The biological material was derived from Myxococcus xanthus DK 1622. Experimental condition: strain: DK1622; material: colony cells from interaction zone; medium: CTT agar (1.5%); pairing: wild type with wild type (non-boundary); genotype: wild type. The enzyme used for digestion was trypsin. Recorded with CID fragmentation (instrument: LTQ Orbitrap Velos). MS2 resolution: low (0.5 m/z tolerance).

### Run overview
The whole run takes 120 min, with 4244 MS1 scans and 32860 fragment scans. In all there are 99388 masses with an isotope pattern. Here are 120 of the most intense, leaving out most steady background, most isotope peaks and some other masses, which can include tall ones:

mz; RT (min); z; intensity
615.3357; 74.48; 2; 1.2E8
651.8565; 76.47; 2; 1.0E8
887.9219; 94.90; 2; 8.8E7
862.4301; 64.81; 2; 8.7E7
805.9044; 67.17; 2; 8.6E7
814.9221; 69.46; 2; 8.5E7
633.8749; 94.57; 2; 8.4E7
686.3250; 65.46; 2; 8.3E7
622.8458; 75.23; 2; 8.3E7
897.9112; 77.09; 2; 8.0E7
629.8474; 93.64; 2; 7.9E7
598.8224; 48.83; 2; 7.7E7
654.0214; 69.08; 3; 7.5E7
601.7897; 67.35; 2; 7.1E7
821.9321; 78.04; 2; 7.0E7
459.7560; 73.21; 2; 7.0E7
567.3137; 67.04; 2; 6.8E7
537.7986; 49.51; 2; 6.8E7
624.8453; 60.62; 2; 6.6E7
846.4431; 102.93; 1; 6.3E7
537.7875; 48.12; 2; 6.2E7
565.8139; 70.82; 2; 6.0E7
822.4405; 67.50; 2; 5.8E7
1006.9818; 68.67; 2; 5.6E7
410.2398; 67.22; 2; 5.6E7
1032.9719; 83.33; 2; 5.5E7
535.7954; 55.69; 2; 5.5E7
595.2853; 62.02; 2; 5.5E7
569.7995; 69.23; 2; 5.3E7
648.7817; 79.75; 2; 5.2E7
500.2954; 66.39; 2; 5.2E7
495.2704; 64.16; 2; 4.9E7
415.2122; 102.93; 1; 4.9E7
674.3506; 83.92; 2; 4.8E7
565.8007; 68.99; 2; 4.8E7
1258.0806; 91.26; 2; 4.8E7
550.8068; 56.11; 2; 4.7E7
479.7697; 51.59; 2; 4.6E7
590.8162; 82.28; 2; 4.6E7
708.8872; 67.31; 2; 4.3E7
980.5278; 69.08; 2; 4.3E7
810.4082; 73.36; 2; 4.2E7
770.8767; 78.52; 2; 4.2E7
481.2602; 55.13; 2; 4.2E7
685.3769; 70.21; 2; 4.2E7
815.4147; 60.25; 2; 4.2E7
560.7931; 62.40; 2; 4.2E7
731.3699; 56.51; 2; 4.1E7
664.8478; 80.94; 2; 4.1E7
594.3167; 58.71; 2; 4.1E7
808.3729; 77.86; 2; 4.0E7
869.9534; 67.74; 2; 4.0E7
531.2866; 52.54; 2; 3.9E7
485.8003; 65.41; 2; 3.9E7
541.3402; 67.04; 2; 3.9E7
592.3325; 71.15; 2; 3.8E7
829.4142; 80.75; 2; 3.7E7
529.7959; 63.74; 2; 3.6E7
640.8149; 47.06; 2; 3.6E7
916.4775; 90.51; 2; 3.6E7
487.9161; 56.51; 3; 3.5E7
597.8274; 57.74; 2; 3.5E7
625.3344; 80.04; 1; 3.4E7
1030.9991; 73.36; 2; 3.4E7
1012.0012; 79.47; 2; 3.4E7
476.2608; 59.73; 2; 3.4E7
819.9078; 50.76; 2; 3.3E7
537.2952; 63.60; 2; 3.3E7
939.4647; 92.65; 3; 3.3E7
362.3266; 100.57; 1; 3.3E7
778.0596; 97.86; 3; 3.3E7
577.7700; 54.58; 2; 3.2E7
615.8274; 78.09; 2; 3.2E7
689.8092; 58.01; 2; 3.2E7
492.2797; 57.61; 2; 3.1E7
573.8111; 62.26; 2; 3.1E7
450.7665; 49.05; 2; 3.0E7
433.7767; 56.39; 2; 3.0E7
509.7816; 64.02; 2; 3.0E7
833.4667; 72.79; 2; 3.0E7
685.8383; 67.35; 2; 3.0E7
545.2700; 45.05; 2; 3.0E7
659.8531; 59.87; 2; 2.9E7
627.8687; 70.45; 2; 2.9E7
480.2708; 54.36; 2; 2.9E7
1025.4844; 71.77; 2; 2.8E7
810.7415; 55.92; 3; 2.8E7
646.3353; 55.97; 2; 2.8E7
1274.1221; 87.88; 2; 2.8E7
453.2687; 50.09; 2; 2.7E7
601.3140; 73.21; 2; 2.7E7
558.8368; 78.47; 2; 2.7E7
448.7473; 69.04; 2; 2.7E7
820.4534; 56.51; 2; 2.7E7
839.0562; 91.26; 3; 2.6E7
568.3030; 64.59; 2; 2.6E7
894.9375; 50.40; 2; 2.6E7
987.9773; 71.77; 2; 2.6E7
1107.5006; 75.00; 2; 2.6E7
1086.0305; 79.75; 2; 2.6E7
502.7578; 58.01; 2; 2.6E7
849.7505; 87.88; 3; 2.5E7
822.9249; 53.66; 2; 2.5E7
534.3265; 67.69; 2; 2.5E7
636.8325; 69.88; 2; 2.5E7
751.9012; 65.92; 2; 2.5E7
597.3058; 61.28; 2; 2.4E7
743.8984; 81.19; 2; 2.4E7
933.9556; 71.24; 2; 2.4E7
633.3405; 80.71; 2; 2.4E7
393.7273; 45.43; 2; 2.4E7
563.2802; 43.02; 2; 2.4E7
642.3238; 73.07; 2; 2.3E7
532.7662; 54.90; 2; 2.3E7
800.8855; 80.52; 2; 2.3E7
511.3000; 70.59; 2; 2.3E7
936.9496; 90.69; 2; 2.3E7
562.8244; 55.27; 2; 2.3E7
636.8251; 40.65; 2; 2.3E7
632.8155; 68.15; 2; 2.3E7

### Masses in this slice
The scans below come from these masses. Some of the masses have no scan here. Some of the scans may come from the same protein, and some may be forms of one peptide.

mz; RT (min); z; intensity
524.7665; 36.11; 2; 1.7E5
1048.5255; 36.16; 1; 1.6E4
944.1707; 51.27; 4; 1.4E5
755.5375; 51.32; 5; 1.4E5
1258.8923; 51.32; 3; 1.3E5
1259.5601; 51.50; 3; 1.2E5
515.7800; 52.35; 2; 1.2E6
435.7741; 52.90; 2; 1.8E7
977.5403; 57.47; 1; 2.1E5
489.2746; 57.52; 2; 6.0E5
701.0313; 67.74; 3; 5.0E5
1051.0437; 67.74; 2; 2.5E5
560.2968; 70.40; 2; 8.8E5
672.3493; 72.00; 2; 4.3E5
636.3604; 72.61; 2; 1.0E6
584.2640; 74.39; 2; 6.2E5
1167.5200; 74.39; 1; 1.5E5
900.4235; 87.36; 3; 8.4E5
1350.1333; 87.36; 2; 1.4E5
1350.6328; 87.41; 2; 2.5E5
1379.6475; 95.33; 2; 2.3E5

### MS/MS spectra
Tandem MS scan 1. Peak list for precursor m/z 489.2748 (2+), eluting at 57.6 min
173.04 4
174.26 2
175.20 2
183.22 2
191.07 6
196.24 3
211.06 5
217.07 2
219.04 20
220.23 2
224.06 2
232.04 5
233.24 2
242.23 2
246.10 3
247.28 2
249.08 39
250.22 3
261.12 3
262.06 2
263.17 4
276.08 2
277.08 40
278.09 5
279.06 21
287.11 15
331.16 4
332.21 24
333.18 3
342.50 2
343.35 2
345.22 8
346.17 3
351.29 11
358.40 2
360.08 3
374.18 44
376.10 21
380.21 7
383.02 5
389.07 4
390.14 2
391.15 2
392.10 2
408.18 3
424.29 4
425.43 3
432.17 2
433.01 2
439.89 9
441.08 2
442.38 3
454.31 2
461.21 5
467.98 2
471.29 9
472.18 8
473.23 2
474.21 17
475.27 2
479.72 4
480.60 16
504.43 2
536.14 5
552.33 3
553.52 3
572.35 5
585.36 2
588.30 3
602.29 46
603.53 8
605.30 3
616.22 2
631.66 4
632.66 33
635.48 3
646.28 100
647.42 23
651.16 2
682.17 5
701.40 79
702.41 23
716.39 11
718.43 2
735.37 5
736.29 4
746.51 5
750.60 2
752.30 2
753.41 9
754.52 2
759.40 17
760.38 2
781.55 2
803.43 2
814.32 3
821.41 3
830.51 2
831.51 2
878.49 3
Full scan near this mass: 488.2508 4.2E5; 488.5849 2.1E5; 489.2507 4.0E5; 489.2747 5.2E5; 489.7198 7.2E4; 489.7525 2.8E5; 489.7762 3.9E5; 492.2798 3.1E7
Putative peptide: YLVQEIGR, 0.99
Source protein: RNA polymerase sigma factor RpoD (rpoD, P17531)
Fragment matches: 175.20: y1+, 232.04: y2+, 345.22: y3+, 474.21: y4+, 602.29: y5+, 701.40: y6+, 351.29: y6++, 277.08: b2+, 376.10: b3+, 746.51: b6+, 803.43: b7+, 249.08: a2+, 605.30: a5+, 475.27: y4+ isotope, 702.41: y6+ isotope

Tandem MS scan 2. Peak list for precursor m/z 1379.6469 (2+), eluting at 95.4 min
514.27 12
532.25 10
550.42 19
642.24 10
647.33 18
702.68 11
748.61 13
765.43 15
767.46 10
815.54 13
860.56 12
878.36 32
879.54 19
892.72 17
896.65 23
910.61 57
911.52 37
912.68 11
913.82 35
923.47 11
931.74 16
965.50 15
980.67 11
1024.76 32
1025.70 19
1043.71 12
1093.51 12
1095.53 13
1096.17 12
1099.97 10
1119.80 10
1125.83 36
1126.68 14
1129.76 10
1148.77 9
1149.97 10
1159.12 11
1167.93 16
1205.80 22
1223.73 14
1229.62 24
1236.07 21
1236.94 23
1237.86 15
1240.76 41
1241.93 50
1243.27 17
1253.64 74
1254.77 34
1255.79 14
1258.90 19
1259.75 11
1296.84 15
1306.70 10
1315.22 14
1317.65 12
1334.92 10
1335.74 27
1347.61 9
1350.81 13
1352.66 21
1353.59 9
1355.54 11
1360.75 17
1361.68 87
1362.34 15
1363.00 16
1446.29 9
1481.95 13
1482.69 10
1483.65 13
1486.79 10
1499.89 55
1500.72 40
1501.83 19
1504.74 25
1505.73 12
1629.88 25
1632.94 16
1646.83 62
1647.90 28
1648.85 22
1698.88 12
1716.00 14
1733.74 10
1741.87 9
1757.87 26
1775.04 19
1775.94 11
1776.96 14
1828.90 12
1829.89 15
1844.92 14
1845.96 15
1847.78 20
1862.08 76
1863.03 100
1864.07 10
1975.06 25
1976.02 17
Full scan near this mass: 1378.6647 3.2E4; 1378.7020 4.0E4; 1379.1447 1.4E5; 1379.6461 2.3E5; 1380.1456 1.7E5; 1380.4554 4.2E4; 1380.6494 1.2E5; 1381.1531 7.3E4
Putative peptide: none found

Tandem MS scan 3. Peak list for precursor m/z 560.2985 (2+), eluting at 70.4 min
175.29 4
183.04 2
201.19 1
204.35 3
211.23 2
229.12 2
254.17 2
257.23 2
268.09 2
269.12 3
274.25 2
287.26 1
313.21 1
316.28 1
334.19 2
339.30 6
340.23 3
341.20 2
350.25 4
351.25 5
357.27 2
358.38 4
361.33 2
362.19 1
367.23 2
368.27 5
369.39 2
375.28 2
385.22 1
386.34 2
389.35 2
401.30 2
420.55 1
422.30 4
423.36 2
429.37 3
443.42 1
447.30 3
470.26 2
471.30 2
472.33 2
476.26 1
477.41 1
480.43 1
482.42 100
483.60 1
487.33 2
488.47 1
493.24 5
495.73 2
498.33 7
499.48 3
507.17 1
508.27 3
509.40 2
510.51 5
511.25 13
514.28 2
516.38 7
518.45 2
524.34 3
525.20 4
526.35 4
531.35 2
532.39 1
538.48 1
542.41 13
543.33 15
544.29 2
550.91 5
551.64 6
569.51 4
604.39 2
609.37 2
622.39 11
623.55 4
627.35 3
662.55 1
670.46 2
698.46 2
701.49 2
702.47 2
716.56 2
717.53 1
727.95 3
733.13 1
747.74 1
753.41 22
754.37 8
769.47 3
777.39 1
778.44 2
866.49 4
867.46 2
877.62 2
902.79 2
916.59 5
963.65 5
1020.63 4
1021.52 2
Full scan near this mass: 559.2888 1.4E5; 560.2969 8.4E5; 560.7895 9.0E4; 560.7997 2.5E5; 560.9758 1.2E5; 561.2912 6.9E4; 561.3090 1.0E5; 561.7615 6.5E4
Putative peptide: VGPIMEAAFGK, 0.50 / VGPLMEAAFGK, 0.50
The sequence fits with Ile and with Leu.
Source protein: enoyl-CoA hydratase (fadJ, Q1D1F2)
Fragment matches (top candidate): 351.25: y3+, 422.30: y4+, 493.24: y5+, 622.39: y6+, 753.41: y7+, 866.49: y8+, 482.42: y9++, 1020.63: y10+, 511.25: y10++, 367.23: b4+, 498.33: b5+, 627.35: b6+, 698.46: b7+, 769.47: b8+, 916.59: b9+, 604.39: y6-H2O+, 339.30: a4+, 670.46: a7+, 423.36: y4+ isotope, 499.48: b5+ isotope, 623.55: y6+ isotope, 754.37: y7+ isotope, 867.46: y8+ isotope, 1021.52: y10+ isotope

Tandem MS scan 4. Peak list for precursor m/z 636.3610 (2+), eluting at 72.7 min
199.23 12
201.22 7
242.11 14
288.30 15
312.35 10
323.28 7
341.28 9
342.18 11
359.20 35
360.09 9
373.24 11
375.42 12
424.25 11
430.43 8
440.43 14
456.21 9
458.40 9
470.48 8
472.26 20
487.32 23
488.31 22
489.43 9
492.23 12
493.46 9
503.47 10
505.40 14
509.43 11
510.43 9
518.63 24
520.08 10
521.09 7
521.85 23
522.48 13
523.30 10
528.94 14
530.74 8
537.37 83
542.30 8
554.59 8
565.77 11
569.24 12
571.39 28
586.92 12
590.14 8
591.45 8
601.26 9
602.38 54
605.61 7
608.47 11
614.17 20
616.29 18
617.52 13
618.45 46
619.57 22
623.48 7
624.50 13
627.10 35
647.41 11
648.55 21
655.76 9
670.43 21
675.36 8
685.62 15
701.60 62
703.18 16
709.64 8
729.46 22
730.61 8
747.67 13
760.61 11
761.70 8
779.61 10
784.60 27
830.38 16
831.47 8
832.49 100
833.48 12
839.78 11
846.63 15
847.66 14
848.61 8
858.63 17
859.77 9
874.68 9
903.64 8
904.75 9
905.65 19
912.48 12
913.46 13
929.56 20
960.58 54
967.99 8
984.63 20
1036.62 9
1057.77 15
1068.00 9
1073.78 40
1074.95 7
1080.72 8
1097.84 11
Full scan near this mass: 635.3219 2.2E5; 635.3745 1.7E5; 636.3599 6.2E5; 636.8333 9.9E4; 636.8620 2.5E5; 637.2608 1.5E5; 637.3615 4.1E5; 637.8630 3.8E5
Putative peptide: VVLQMVNEAIR, 0.99
Source protein: enoyl-CoA hydratase (fadJ, Q1D1F2)
Fragment matches: 288.30: y2+, 359.20: y3+, 488.31: y4+, 602.38: y5+, 701.60: y6+, 832.49: y7+, 960.58: y8+, 1073.78: y9+, 537.37: y9++, 586.92: y10++, 199.23: b2+, 312.35: b3+, 440.43: b4+, 571.39: b5+, 670.43: b6+, 913.46: b8+, 984.63: b9+, 341.28: y3-H2O+, 627.10: parent-H2O++, 360.09: y3+ isotope, 489.43: y4+ isotope, 833.48: y7+ isotope, 1074.95: y9+ isotope

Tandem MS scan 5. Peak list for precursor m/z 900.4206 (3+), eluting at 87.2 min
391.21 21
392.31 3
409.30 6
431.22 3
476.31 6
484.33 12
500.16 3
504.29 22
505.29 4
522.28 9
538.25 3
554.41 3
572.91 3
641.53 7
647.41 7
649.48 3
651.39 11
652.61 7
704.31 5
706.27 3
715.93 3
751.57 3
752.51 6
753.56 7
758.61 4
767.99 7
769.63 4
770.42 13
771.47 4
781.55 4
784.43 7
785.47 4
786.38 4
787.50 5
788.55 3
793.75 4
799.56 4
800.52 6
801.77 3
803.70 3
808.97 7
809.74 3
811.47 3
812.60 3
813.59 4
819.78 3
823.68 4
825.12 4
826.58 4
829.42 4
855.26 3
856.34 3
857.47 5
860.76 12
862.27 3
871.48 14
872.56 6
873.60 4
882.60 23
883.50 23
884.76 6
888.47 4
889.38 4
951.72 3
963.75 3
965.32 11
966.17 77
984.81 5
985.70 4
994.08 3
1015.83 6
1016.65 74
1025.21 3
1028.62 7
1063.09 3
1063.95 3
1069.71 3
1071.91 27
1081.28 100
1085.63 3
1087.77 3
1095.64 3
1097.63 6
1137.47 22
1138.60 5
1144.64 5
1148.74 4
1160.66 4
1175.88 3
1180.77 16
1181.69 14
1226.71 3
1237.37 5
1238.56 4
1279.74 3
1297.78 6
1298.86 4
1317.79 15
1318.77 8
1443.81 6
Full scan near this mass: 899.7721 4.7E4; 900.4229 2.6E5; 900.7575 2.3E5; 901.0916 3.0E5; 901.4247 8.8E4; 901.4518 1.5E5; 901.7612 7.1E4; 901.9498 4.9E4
Putative peptide: EPISLETPIGEEEDSHLGDFIEDK, 0.99
Source protein: RNA polymerase sigma factor RpoD (rpoD, P17531)
Fragment matches: 391.21: y3+, 504.29: y4+, 651.39: y5+, 1160.66: y10+, 860.76: y15++, 965.32: y17++, 1137.47: y20++, 1180.77: y21++, 882.60: b16++, 522.28: b5-H2O+, 770.42: b7+ or b14++, 1071.91: y19-H2O++ or y19-NH3++, 392.31: y3+ isotope, 505.29: y4+ isotope

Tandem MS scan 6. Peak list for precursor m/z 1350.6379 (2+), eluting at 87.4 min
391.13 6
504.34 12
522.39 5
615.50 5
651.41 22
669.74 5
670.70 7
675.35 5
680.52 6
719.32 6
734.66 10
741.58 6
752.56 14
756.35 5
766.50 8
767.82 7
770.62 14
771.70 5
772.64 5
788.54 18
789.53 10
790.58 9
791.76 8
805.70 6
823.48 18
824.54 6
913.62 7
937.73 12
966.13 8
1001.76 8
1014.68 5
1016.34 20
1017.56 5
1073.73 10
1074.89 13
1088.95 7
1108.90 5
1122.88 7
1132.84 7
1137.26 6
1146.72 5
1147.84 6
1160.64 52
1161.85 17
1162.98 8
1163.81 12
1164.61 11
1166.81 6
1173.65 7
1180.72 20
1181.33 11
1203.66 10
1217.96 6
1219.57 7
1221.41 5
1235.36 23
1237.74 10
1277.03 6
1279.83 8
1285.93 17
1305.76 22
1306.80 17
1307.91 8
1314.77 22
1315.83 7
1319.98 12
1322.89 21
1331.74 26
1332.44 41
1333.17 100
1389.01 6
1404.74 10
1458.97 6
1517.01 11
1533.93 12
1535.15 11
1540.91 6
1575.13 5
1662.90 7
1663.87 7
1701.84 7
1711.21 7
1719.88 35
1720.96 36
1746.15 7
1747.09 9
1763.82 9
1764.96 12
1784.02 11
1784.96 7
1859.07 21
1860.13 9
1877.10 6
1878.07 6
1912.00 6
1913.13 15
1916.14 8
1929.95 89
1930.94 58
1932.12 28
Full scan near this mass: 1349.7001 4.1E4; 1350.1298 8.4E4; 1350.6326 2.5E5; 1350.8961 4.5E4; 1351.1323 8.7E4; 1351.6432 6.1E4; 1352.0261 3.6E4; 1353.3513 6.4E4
Putative peptide: EPISLETPIGEEEDSHLGDFIEDK with an M+1 precursor, 0.99
Source protein: RNA polymerase sigma factor RpoD (rpoD, P17531)
Fragment matches: 391.13: y3+, 504.34: y4+, 766.50: y6+, 823.48: y7+, 1073.73: y9+, 1160.64: y10+, 1404.74: y12+, 1662.90: y14+, 1719.88: y15+, 1929.95: y17+, 1137.26: y20++, 1180.72: y21++, 1285.93: y23++, 1166.81: b11+, 1763.82: b16+, 1877.10: b17+, 1701.84: y15-H2O+, 1912.00: y17-H2O+, 522.39: b5-H2O+, 752.56: b7-H2O+, 651.41: y5+ or b6-H2O+, 824.54: y7+ isotope, 1663.87: y14+ isotope, 1720.96: y15+ isotope, 1764.96: b16+ isotope, 1878.07: b17+ isotope, 1930.94: y17+ isotope

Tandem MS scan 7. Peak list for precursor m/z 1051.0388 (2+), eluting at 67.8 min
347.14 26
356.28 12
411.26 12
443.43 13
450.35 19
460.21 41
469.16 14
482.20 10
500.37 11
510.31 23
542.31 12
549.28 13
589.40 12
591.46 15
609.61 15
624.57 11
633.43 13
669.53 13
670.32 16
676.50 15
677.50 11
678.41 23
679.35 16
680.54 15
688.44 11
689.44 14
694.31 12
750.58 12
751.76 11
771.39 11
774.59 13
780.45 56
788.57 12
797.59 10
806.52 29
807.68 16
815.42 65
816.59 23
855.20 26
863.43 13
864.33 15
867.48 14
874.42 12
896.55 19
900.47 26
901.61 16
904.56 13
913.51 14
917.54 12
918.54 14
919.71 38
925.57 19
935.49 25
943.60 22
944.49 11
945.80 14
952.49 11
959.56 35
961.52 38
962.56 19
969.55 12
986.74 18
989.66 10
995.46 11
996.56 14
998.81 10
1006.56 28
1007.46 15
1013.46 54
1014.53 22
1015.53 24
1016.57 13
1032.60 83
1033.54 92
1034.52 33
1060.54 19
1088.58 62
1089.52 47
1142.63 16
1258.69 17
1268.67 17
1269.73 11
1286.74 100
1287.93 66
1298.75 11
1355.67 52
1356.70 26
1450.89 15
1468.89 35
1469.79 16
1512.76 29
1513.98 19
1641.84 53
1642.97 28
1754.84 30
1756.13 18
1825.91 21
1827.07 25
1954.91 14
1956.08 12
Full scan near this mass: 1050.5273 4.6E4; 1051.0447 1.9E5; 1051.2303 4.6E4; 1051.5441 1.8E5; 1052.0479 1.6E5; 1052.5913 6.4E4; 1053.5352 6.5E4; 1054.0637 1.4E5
Against scan 1, this peptide measures about 1123.53 Da heavier. Shifted by that mass: that scan's y1+ to 1298.75 (y11+ here), y2+ to 1355.67 (y12+ here), y3+ to 1468.89 (y13+ here).
Putative peptide: YLVQEIGREPTPEEIAEK, 0.98
Source protein: RNA polymerase sigma factor RpoD (rpoD, P17531)
Fragment matches: 347.14: y3+, 460.21: y4+, 589.40: y5+, 815.42: y7+, 1013.46: y9+, 1142.63: y10+, 1298.75: y11+, 1355.67: y12+, 678.41: y12++, 1468.89: y13+, 863.43: y15++, 633.43: b5+, 959.56: b8+, 1088.58: b9+, 1286.74: b11+, 1512.76: b13+, 1641.84: b14+, 1754.84: b15+, 1825.91: b16+, 1954.91: b17+, 995.46: y9-H2O+, 1268.67: b11-H2O+, 1060.54: a9+, 1258.69: a11+, 816.59: y7+ isotope, 1014.53: y9+ isotope, 1089.52: b9+ isotope, 1269.73: b11-H2O+ isotope, 1287.93: b11+ isotope, 1356.70: y12+ isotope, 1469.79: y13+ isotope, 1642.97: b14+ isotope, 1827.07: b16+ isotope, 1956.08: b17+ isotope

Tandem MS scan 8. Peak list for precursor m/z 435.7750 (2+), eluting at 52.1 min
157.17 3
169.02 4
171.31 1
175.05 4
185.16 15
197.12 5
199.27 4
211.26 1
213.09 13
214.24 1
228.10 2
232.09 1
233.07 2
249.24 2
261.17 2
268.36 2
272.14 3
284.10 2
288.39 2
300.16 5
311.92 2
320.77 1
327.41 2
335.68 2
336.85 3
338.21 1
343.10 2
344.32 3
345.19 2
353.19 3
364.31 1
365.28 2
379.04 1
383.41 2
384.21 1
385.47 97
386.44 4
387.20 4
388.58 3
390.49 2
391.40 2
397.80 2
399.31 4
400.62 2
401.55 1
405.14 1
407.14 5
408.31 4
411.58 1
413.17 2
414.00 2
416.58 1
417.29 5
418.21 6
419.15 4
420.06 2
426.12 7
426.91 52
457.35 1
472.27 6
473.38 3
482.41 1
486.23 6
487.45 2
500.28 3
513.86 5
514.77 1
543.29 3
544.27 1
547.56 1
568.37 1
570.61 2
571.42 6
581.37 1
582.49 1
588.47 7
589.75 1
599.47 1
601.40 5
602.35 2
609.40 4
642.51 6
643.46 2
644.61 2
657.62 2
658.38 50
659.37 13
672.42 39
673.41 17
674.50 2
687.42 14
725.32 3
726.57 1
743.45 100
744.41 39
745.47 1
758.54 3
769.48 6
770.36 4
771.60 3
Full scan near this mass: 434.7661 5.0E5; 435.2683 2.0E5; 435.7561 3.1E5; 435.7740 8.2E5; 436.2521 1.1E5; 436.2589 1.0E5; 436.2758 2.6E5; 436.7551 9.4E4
Putative peptide: unassigned

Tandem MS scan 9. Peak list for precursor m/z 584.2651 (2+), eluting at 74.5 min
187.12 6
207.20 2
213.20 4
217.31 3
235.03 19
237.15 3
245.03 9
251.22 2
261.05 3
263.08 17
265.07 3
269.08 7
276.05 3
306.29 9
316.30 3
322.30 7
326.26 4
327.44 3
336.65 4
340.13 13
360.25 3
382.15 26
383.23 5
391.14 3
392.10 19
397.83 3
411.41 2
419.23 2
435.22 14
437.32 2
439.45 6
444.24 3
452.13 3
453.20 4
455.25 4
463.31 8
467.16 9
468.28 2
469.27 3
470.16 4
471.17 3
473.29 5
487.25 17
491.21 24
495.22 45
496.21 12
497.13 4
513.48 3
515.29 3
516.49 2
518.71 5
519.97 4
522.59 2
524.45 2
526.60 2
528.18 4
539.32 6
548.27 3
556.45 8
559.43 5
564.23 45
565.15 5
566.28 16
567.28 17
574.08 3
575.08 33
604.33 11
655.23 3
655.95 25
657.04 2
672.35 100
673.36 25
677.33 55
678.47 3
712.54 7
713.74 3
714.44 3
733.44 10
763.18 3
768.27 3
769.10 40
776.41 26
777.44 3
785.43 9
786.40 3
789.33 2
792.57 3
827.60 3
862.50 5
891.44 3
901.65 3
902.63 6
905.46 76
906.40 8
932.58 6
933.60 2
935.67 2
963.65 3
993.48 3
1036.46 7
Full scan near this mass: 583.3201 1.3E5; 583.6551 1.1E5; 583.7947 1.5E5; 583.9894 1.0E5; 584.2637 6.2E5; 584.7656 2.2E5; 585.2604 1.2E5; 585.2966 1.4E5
Putative peptide: MMEVLEEMR, 0.99
Source protein: RNA polymerase sigma factor RpoD (rpoD, P17531)
Fragment matches: 306.29: y2+, 435.22: y3+, 564.23: y4+, 677.33: y5+, 776.41: y6+, 905.46: y7+, 1036.46: y8+, 263.08: b2+, 392.10: b3+, 491.21: b4+, 604.33: b5+, 733.44: b6+, 993.48: b8+, 245.03: b2-H2O+, 473.29: b4-H2O+, 235.03: a2+, 575.08: parent-H2O++, 565.15: y4+ isotope, 678.47: y5+ isotope, 777.44: y6+ isotope, 906.40: y7+ isotope

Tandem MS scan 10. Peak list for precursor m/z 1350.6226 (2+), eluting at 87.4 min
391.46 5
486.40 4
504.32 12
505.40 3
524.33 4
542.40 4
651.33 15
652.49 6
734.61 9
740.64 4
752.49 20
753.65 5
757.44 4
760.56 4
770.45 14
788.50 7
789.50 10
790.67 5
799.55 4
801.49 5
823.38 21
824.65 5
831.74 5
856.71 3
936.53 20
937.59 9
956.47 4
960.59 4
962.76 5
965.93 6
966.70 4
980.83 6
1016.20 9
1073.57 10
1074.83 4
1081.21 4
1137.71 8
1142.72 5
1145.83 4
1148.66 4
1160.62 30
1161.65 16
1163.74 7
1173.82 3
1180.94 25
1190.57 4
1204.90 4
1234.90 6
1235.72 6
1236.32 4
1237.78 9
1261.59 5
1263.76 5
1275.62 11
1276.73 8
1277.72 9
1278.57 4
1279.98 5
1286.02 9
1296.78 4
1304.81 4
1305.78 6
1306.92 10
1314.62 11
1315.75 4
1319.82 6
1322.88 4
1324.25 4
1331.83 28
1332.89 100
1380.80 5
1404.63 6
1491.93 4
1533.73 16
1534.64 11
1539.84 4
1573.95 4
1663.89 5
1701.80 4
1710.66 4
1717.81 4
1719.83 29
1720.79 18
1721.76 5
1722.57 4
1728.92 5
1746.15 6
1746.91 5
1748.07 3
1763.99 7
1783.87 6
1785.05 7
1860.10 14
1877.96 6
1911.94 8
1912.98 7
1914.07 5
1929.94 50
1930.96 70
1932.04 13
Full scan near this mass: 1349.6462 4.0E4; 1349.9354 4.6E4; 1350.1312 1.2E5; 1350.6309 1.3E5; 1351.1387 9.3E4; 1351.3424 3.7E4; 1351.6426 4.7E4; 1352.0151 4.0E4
Putative peptide: EPISLETPIGEEEDSHLGDFIEDK with an M+1 precursor, 0.99
Source protein: RNA polymerase sigma factor RpoD (rpoD, P17531)
Fragment matches: 504.32: y4+, 823.38: y7+, 936.53: y8+, 1073.57: y9+, 1160.62: y10+, 1275.62: y11+, 1404.63: y12+, 1533.73: y13+, 1719.83: y15+, 1929.94: y17+, 1180.94: y21++, 1286.02: y23++, 770.45: b7+, 1539.84: b14+, 1763.99: b16+, 486.40: y4-H2O+, 1701.80: y15-H2O+, 1911.94: y17-H2O+, 752.49: b7-H2O+, 1148.66: b11-H2O+, 1277.72: b12-H2O+, 651.33: y5+ or b6-H2O+, 1016.20: y18++ or b19-H2O++, 505.40: y4+ isotope, 753.65: b7-H2O+ isotope, 937.59: y8+ isotope, 1161.65: y10+ isotope, 1276.73: y11+ isotope, 1278.57: b12-H2O+ isotope, 1534.64: y13+ isotope, 1720.79: y15+ isotope, 1930.96: y17+ isotope

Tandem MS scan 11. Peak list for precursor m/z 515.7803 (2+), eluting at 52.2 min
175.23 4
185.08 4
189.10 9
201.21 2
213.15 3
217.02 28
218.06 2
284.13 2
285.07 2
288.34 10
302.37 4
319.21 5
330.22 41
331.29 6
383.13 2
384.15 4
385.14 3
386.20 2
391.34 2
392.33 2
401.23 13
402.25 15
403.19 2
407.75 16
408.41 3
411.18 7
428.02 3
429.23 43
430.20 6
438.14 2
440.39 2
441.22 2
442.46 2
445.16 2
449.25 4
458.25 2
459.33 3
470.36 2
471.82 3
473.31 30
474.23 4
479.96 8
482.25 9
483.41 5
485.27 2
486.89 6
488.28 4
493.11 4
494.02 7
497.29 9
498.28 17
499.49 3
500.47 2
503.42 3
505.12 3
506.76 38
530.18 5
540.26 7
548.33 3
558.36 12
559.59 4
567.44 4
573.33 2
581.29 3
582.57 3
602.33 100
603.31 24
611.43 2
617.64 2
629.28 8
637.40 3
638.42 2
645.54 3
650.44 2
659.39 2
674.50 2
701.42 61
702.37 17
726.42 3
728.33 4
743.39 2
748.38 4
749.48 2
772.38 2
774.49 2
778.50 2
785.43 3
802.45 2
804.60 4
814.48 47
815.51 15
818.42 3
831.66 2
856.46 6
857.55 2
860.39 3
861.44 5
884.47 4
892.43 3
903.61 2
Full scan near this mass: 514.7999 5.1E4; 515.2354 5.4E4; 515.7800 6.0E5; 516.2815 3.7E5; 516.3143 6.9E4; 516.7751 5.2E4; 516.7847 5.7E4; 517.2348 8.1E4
Putative peptide: SELVEANLR, 0.99
Source protein: RNA polymerase sigma factor RpoD (rpoD, P17531)
Fragment matches: 288.34: y2+, 402.25: y3+, 473.31: y4+, 602.33: y5+, 701.42: y6+, 814.48: y7+, 407.75: y7++, 217.02: b2+, 330.22: b3+, 429.23: b4+, 558.36: b5+, 629.28: b6+, 743.39: b7+, 856.46: b8+, 411.18: b4-H2O+, 540.26: b5-H2O+, 726.42: b7-NH3+, 189.10: a2+, 401.23: a4+, 506.76: parent-H2O++, 403.19: y3+ isotope, 430.20: b4+ isotope, 474.23: y4+ isotope, 603.31: y5+ isotope, 702.37: y6+ isotope, 815.51: y7+ isotope, 857.55: b8+ isotope

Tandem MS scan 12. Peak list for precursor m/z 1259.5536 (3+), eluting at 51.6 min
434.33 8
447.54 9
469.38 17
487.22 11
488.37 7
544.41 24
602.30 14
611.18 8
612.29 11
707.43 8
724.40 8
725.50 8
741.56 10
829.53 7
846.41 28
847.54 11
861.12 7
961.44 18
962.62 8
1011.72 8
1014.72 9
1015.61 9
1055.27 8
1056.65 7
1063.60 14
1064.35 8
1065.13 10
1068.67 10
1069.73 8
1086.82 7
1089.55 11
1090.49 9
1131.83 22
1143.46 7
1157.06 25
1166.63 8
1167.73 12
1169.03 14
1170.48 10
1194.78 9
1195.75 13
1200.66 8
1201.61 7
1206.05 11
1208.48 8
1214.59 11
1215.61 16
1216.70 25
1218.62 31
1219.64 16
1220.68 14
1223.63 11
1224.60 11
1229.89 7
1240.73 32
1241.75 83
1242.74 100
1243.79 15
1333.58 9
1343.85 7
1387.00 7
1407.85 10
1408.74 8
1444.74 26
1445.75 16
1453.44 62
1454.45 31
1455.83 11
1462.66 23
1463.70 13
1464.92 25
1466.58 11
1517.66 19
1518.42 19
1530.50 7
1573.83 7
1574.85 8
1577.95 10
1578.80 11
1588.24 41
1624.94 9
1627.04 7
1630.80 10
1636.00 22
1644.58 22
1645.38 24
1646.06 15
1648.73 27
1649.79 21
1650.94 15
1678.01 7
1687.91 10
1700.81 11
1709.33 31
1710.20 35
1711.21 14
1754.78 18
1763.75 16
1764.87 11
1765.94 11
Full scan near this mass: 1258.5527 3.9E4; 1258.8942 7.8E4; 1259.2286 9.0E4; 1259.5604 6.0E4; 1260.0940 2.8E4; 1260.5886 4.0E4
Putative peptide: AAQN(deam)NEIKPTVTVEEEKEDADEDEKDEDDEPGGK with an M+2 precursor, 0.45 / AAQNN(deam)EIKPTVTVEEEKEDADEDEKDEDDEPGGK with an M+2 precursor, 0.35 / AAQ(deam)NNEIKPTVTVEEEKEDADEDEKDEDDEPGGK with an M+2 precursor, 0.10
Source protein: RNA polymerase sigma factor RpoD (rpoD, P17531)
Fragment matches (top candidate): 487.22: y5+, 602.30: y6+, 846.41: y8+, 961.44: y9+, 1089.55: y10+, 1218.62: y11+, 1333.58: y12+, 1462.66: y13+, 1648.73: y15+, 1763.75: y16+, 1453.44: y26++, 1573.83: y28++, 1068.67: b10+, 1167.73: b11+, 1157.06: b21++, 1343.85: b24++, 1407.85: b25++, 1709.33: b30++, 829.53: y8-NH3+, 1200.66: y11-H2O+, 612.29: b6-NH3+, 724.40: b7-H2O+, 725.50: b7-NH3+, 1055.27: b19-H2O++, 1636.00: b29-H2O++, 1240.73: a12+, 847.54: y8+ isotope, 962.62: y9+ isotope, 1069.73: b10+ isotope, 1090.49: y10+ isotope, 1219.64: y11+ isotope, 1463.70: y13+ isotope, 1649.79: y15+ isotope, 1764.87: y16+ isotope

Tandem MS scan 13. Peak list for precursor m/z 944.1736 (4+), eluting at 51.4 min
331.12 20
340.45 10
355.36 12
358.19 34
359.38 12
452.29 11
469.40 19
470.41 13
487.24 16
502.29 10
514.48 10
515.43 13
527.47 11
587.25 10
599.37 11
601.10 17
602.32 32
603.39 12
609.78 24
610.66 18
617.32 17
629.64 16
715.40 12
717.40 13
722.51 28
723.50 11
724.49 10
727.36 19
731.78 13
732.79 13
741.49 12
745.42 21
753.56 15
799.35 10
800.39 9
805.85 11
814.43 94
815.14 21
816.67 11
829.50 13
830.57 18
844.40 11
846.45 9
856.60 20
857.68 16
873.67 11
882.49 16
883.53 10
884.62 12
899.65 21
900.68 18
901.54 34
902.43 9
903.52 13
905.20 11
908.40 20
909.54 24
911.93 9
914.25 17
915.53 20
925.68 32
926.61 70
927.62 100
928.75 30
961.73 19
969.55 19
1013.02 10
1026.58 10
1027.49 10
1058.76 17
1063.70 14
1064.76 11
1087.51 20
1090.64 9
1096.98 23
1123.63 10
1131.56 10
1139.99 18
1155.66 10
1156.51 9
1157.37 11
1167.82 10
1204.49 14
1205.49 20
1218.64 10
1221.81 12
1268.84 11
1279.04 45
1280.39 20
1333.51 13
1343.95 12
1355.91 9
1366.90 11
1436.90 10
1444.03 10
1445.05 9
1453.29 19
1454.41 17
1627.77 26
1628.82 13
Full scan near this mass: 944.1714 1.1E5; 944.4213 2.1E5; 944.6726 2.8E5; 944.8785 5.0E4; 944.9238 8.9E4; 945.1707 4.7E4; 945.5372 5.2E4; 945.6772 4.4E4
Putative peptide: AAQNNEIKPTVTVEEEKEDADEDEKDEDDEPGGK, 0.99
Source protein: RNA polymerase sigma factor RpoD (rpoD, P17531)
Fragment matches: 358.19: y4+, 487.24: y5+, 602.32: y6+, 717.40: y7+, 846.45: y8+, 1218.64: y11+, 1333.51: y12+, 882.49: y16++, 1139.99: y20++, 1204.49: y21++, 1453.29: y26++, 741.49: b7+, 1366.90: b13+, 1063.70: b19++, 814.43: b22+++, 1279.04: b23++, 359.38: y4+ isotope, 603.39: y6+ isotope

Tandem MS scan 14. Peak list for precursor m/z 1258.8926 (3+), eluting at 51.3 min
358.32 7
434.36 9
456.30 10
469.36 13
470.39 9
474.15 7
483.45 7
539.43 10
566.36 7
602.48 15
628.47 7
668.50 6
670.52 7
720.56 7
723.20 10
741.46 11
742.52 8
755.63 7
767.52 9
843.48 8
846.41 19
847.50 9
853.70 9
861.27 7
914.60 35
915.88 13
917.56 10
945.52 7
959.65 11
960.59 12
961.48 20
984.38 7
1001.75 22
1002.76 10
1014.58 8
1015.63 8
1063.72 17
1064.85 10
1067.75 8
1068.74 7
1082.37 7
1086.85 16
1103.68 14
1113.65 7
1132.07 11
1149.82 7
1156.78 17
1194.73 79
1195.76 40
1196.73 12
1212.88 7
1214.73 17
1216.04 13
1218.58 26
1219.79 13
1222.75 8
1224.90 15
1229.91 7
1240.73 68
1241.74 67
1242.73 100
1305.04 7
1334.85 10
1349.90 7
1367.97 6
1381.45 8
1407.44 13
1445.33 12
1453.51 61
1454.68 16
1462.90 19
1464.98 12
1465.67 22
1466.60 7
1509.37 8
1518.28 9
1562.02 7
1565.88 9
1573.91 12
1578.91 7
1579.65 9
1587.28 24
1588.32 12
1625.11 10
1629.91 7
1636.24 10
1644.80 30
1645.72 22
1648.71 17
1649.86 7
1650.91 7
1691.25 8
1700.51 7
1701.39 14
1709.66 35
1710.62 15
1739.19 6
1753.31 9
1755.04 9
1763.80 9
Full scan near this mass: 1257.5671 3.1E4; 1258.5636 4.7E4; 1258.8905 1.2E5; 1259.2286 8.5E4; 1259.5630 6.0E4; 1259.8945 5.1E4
Putative peptide: AAQN(deam)NEIKPTVTVEEEKEDADEDEKDEDDEPGGK, 0.40 / AAQNN(deam)EIKPTVTVEEEKEDADEDEKDEDDEPGGK, 0.30 / AAQ(deam)NNEIKPTVTVEEEKEDADEDEKDEDDEPGGK, 0.10 / AAQNNEIKPTVTVEEEKEDADEDEKDEDDEPGGK with an M+1 precursor, 0.05
The extra dalton could be deamidation or an isotope peak.
Source protein: RNA polymerase sigma factor RpoD (rpoD, P17531)
Fragment matches (top candidate): 358.32: y4+, 602.48: y6+, 846.41: y8+, 961.48: y9+, 1218.58: y11+, 1648.71: y15+, 1763.80: y16+, 1453.51: y26++, 1573.91: y28++, 1755.04: b16+, 1587.28: b28++, 1644.80: b29++, 1709.66: b30++, 469.36: y5-H2O+, 1334.85: b24-H2O++, 1240.73: a12+, 847.50: y8+ isotope, 1649.86: y15+ isotope

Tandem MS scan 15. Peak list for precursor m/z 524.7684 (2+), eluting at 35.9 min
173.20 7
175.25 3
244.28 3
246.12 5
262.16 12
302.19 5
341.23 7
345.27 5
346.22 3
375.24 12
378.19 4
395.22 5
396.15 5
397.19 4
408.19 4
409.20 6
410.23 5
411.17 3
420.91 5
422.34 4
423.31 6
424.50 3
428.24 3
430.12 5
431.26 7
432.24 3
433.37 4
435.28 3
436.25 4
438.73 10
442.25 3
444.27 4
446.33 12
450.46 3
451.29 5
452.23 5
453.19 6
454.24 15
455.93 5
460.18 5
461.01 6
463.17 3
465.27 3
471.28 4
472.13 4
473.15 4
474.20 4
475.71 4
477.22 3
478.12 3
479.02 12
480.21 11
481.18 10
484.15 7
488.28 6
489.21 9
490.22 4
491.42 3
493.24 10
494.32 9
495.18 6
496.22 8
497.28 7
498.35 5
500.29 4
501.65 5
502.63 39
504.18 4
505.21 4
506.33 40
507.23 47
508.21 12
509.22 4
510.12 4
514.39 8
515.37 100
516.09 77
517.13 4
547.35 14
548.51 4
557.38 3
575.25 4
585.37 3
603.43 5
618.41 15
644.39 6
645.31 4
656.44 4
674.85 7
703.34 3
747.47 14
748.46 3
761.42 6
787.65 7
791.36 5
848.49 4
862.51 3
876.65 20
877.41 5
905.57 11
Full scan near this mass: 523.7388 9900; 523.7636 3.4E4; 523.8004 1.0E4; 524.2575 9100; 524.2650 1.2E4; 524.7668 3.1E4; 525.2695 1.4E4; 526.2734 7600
Putative peptide: TAEEATAISR, 0.99
Source protein: enoyl-CoA hydratase (fadJ, Q1D1F2)
Fragment matches: 175.25: y1+, 262.16: y2+, 375.24: y3+, 446.33: y4+, 547.35: y5+, 618.41: y6+, 747.47: y7+, 876.65: y8+, 438.73: y8++, 173.20: b2+, 302.19: b3+, 431.26: b4+, 585.37: b6-H2O+, 656.44: b7-H2O+, 515.37: parent-H2O++, 548.51: y5+ isotope, 748.46: y7+ isotope

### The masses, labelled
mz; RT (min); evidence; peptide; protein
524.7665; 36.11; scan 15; TAEEATAISR; fadJ
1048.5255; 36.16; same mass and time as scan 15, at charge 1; TAEEATAISR; fadJ
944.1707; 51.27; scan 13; AAQNNEIKPTVTVEEEKEDADEDEKDEDDEPGGK; rpoD
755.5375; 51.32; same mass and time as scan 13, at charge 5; AAQNNEIKPTVTVEEEKEDADEDEKDEDDEPGGK; rpoD
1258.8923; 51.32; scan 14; AAQN(deam)NEIKPTVTVEEEKEDADEDEKDEDDEPGGK (uncertain); rpoD
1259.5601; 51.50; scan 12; AAQN(deam)NEIKPTVTVEEEKEDADEDEKDEDDEPGGK with an M+2 precursor (uncertain); rpoD
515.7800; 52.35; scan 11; SELVEANLR; rpoD
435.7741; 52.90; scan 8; unassigned; -
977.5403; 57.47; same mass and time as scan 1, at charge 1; YLVQEIGR; rpoD
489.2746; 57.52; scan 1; YLVQEIGR; rpoD
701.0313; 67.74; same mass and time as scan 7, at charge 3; YLVQEIGREPTPEEIAEK; rpoD
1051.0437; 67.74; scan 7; YLVQEIGREPTPEEIAEK; rpoD
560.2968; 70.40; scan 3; VGPIMEAAFGK (I or L uncertain); fadJ
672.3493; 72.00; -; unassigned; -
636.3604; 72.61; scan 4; VVLQMVNEAIR; fadJ
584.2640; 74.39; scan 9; MMEVLEEMR; rpoD
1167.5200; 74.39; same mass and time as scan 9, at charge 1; MMEVLEEMR; rpoD
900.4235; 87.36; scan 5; EPISLETPIGEEEDSHLGDFIEDK; rpoD
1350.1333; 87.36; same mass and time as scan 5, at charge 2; EPISLETPIGEEEDSHLGDFIEDK; rpoD
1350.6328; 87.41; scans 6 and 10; EPISLETPIGEEEDSHLGDFIEDK with an M+1 precursor; rpoD
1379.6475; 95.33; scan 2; unassigned; -

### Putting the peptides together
- Scans 1, 5, 6, 7, 9, 10, 11, 12, 13 and 14: 6 peptides of RNA polymerase sigma factor RpoD (rpoD, P17531). These scans cover residues 161-194, 348-356, 472-480, 564-581 and 598-621 of its 708 residues.
- Scans 3, 4 and 15: 3 peptides of enoyl-CoA hydratase (fadJ, Q1D1F2). These scans cover residues 85-94, 588-598 and 660-670 of its 746 residues.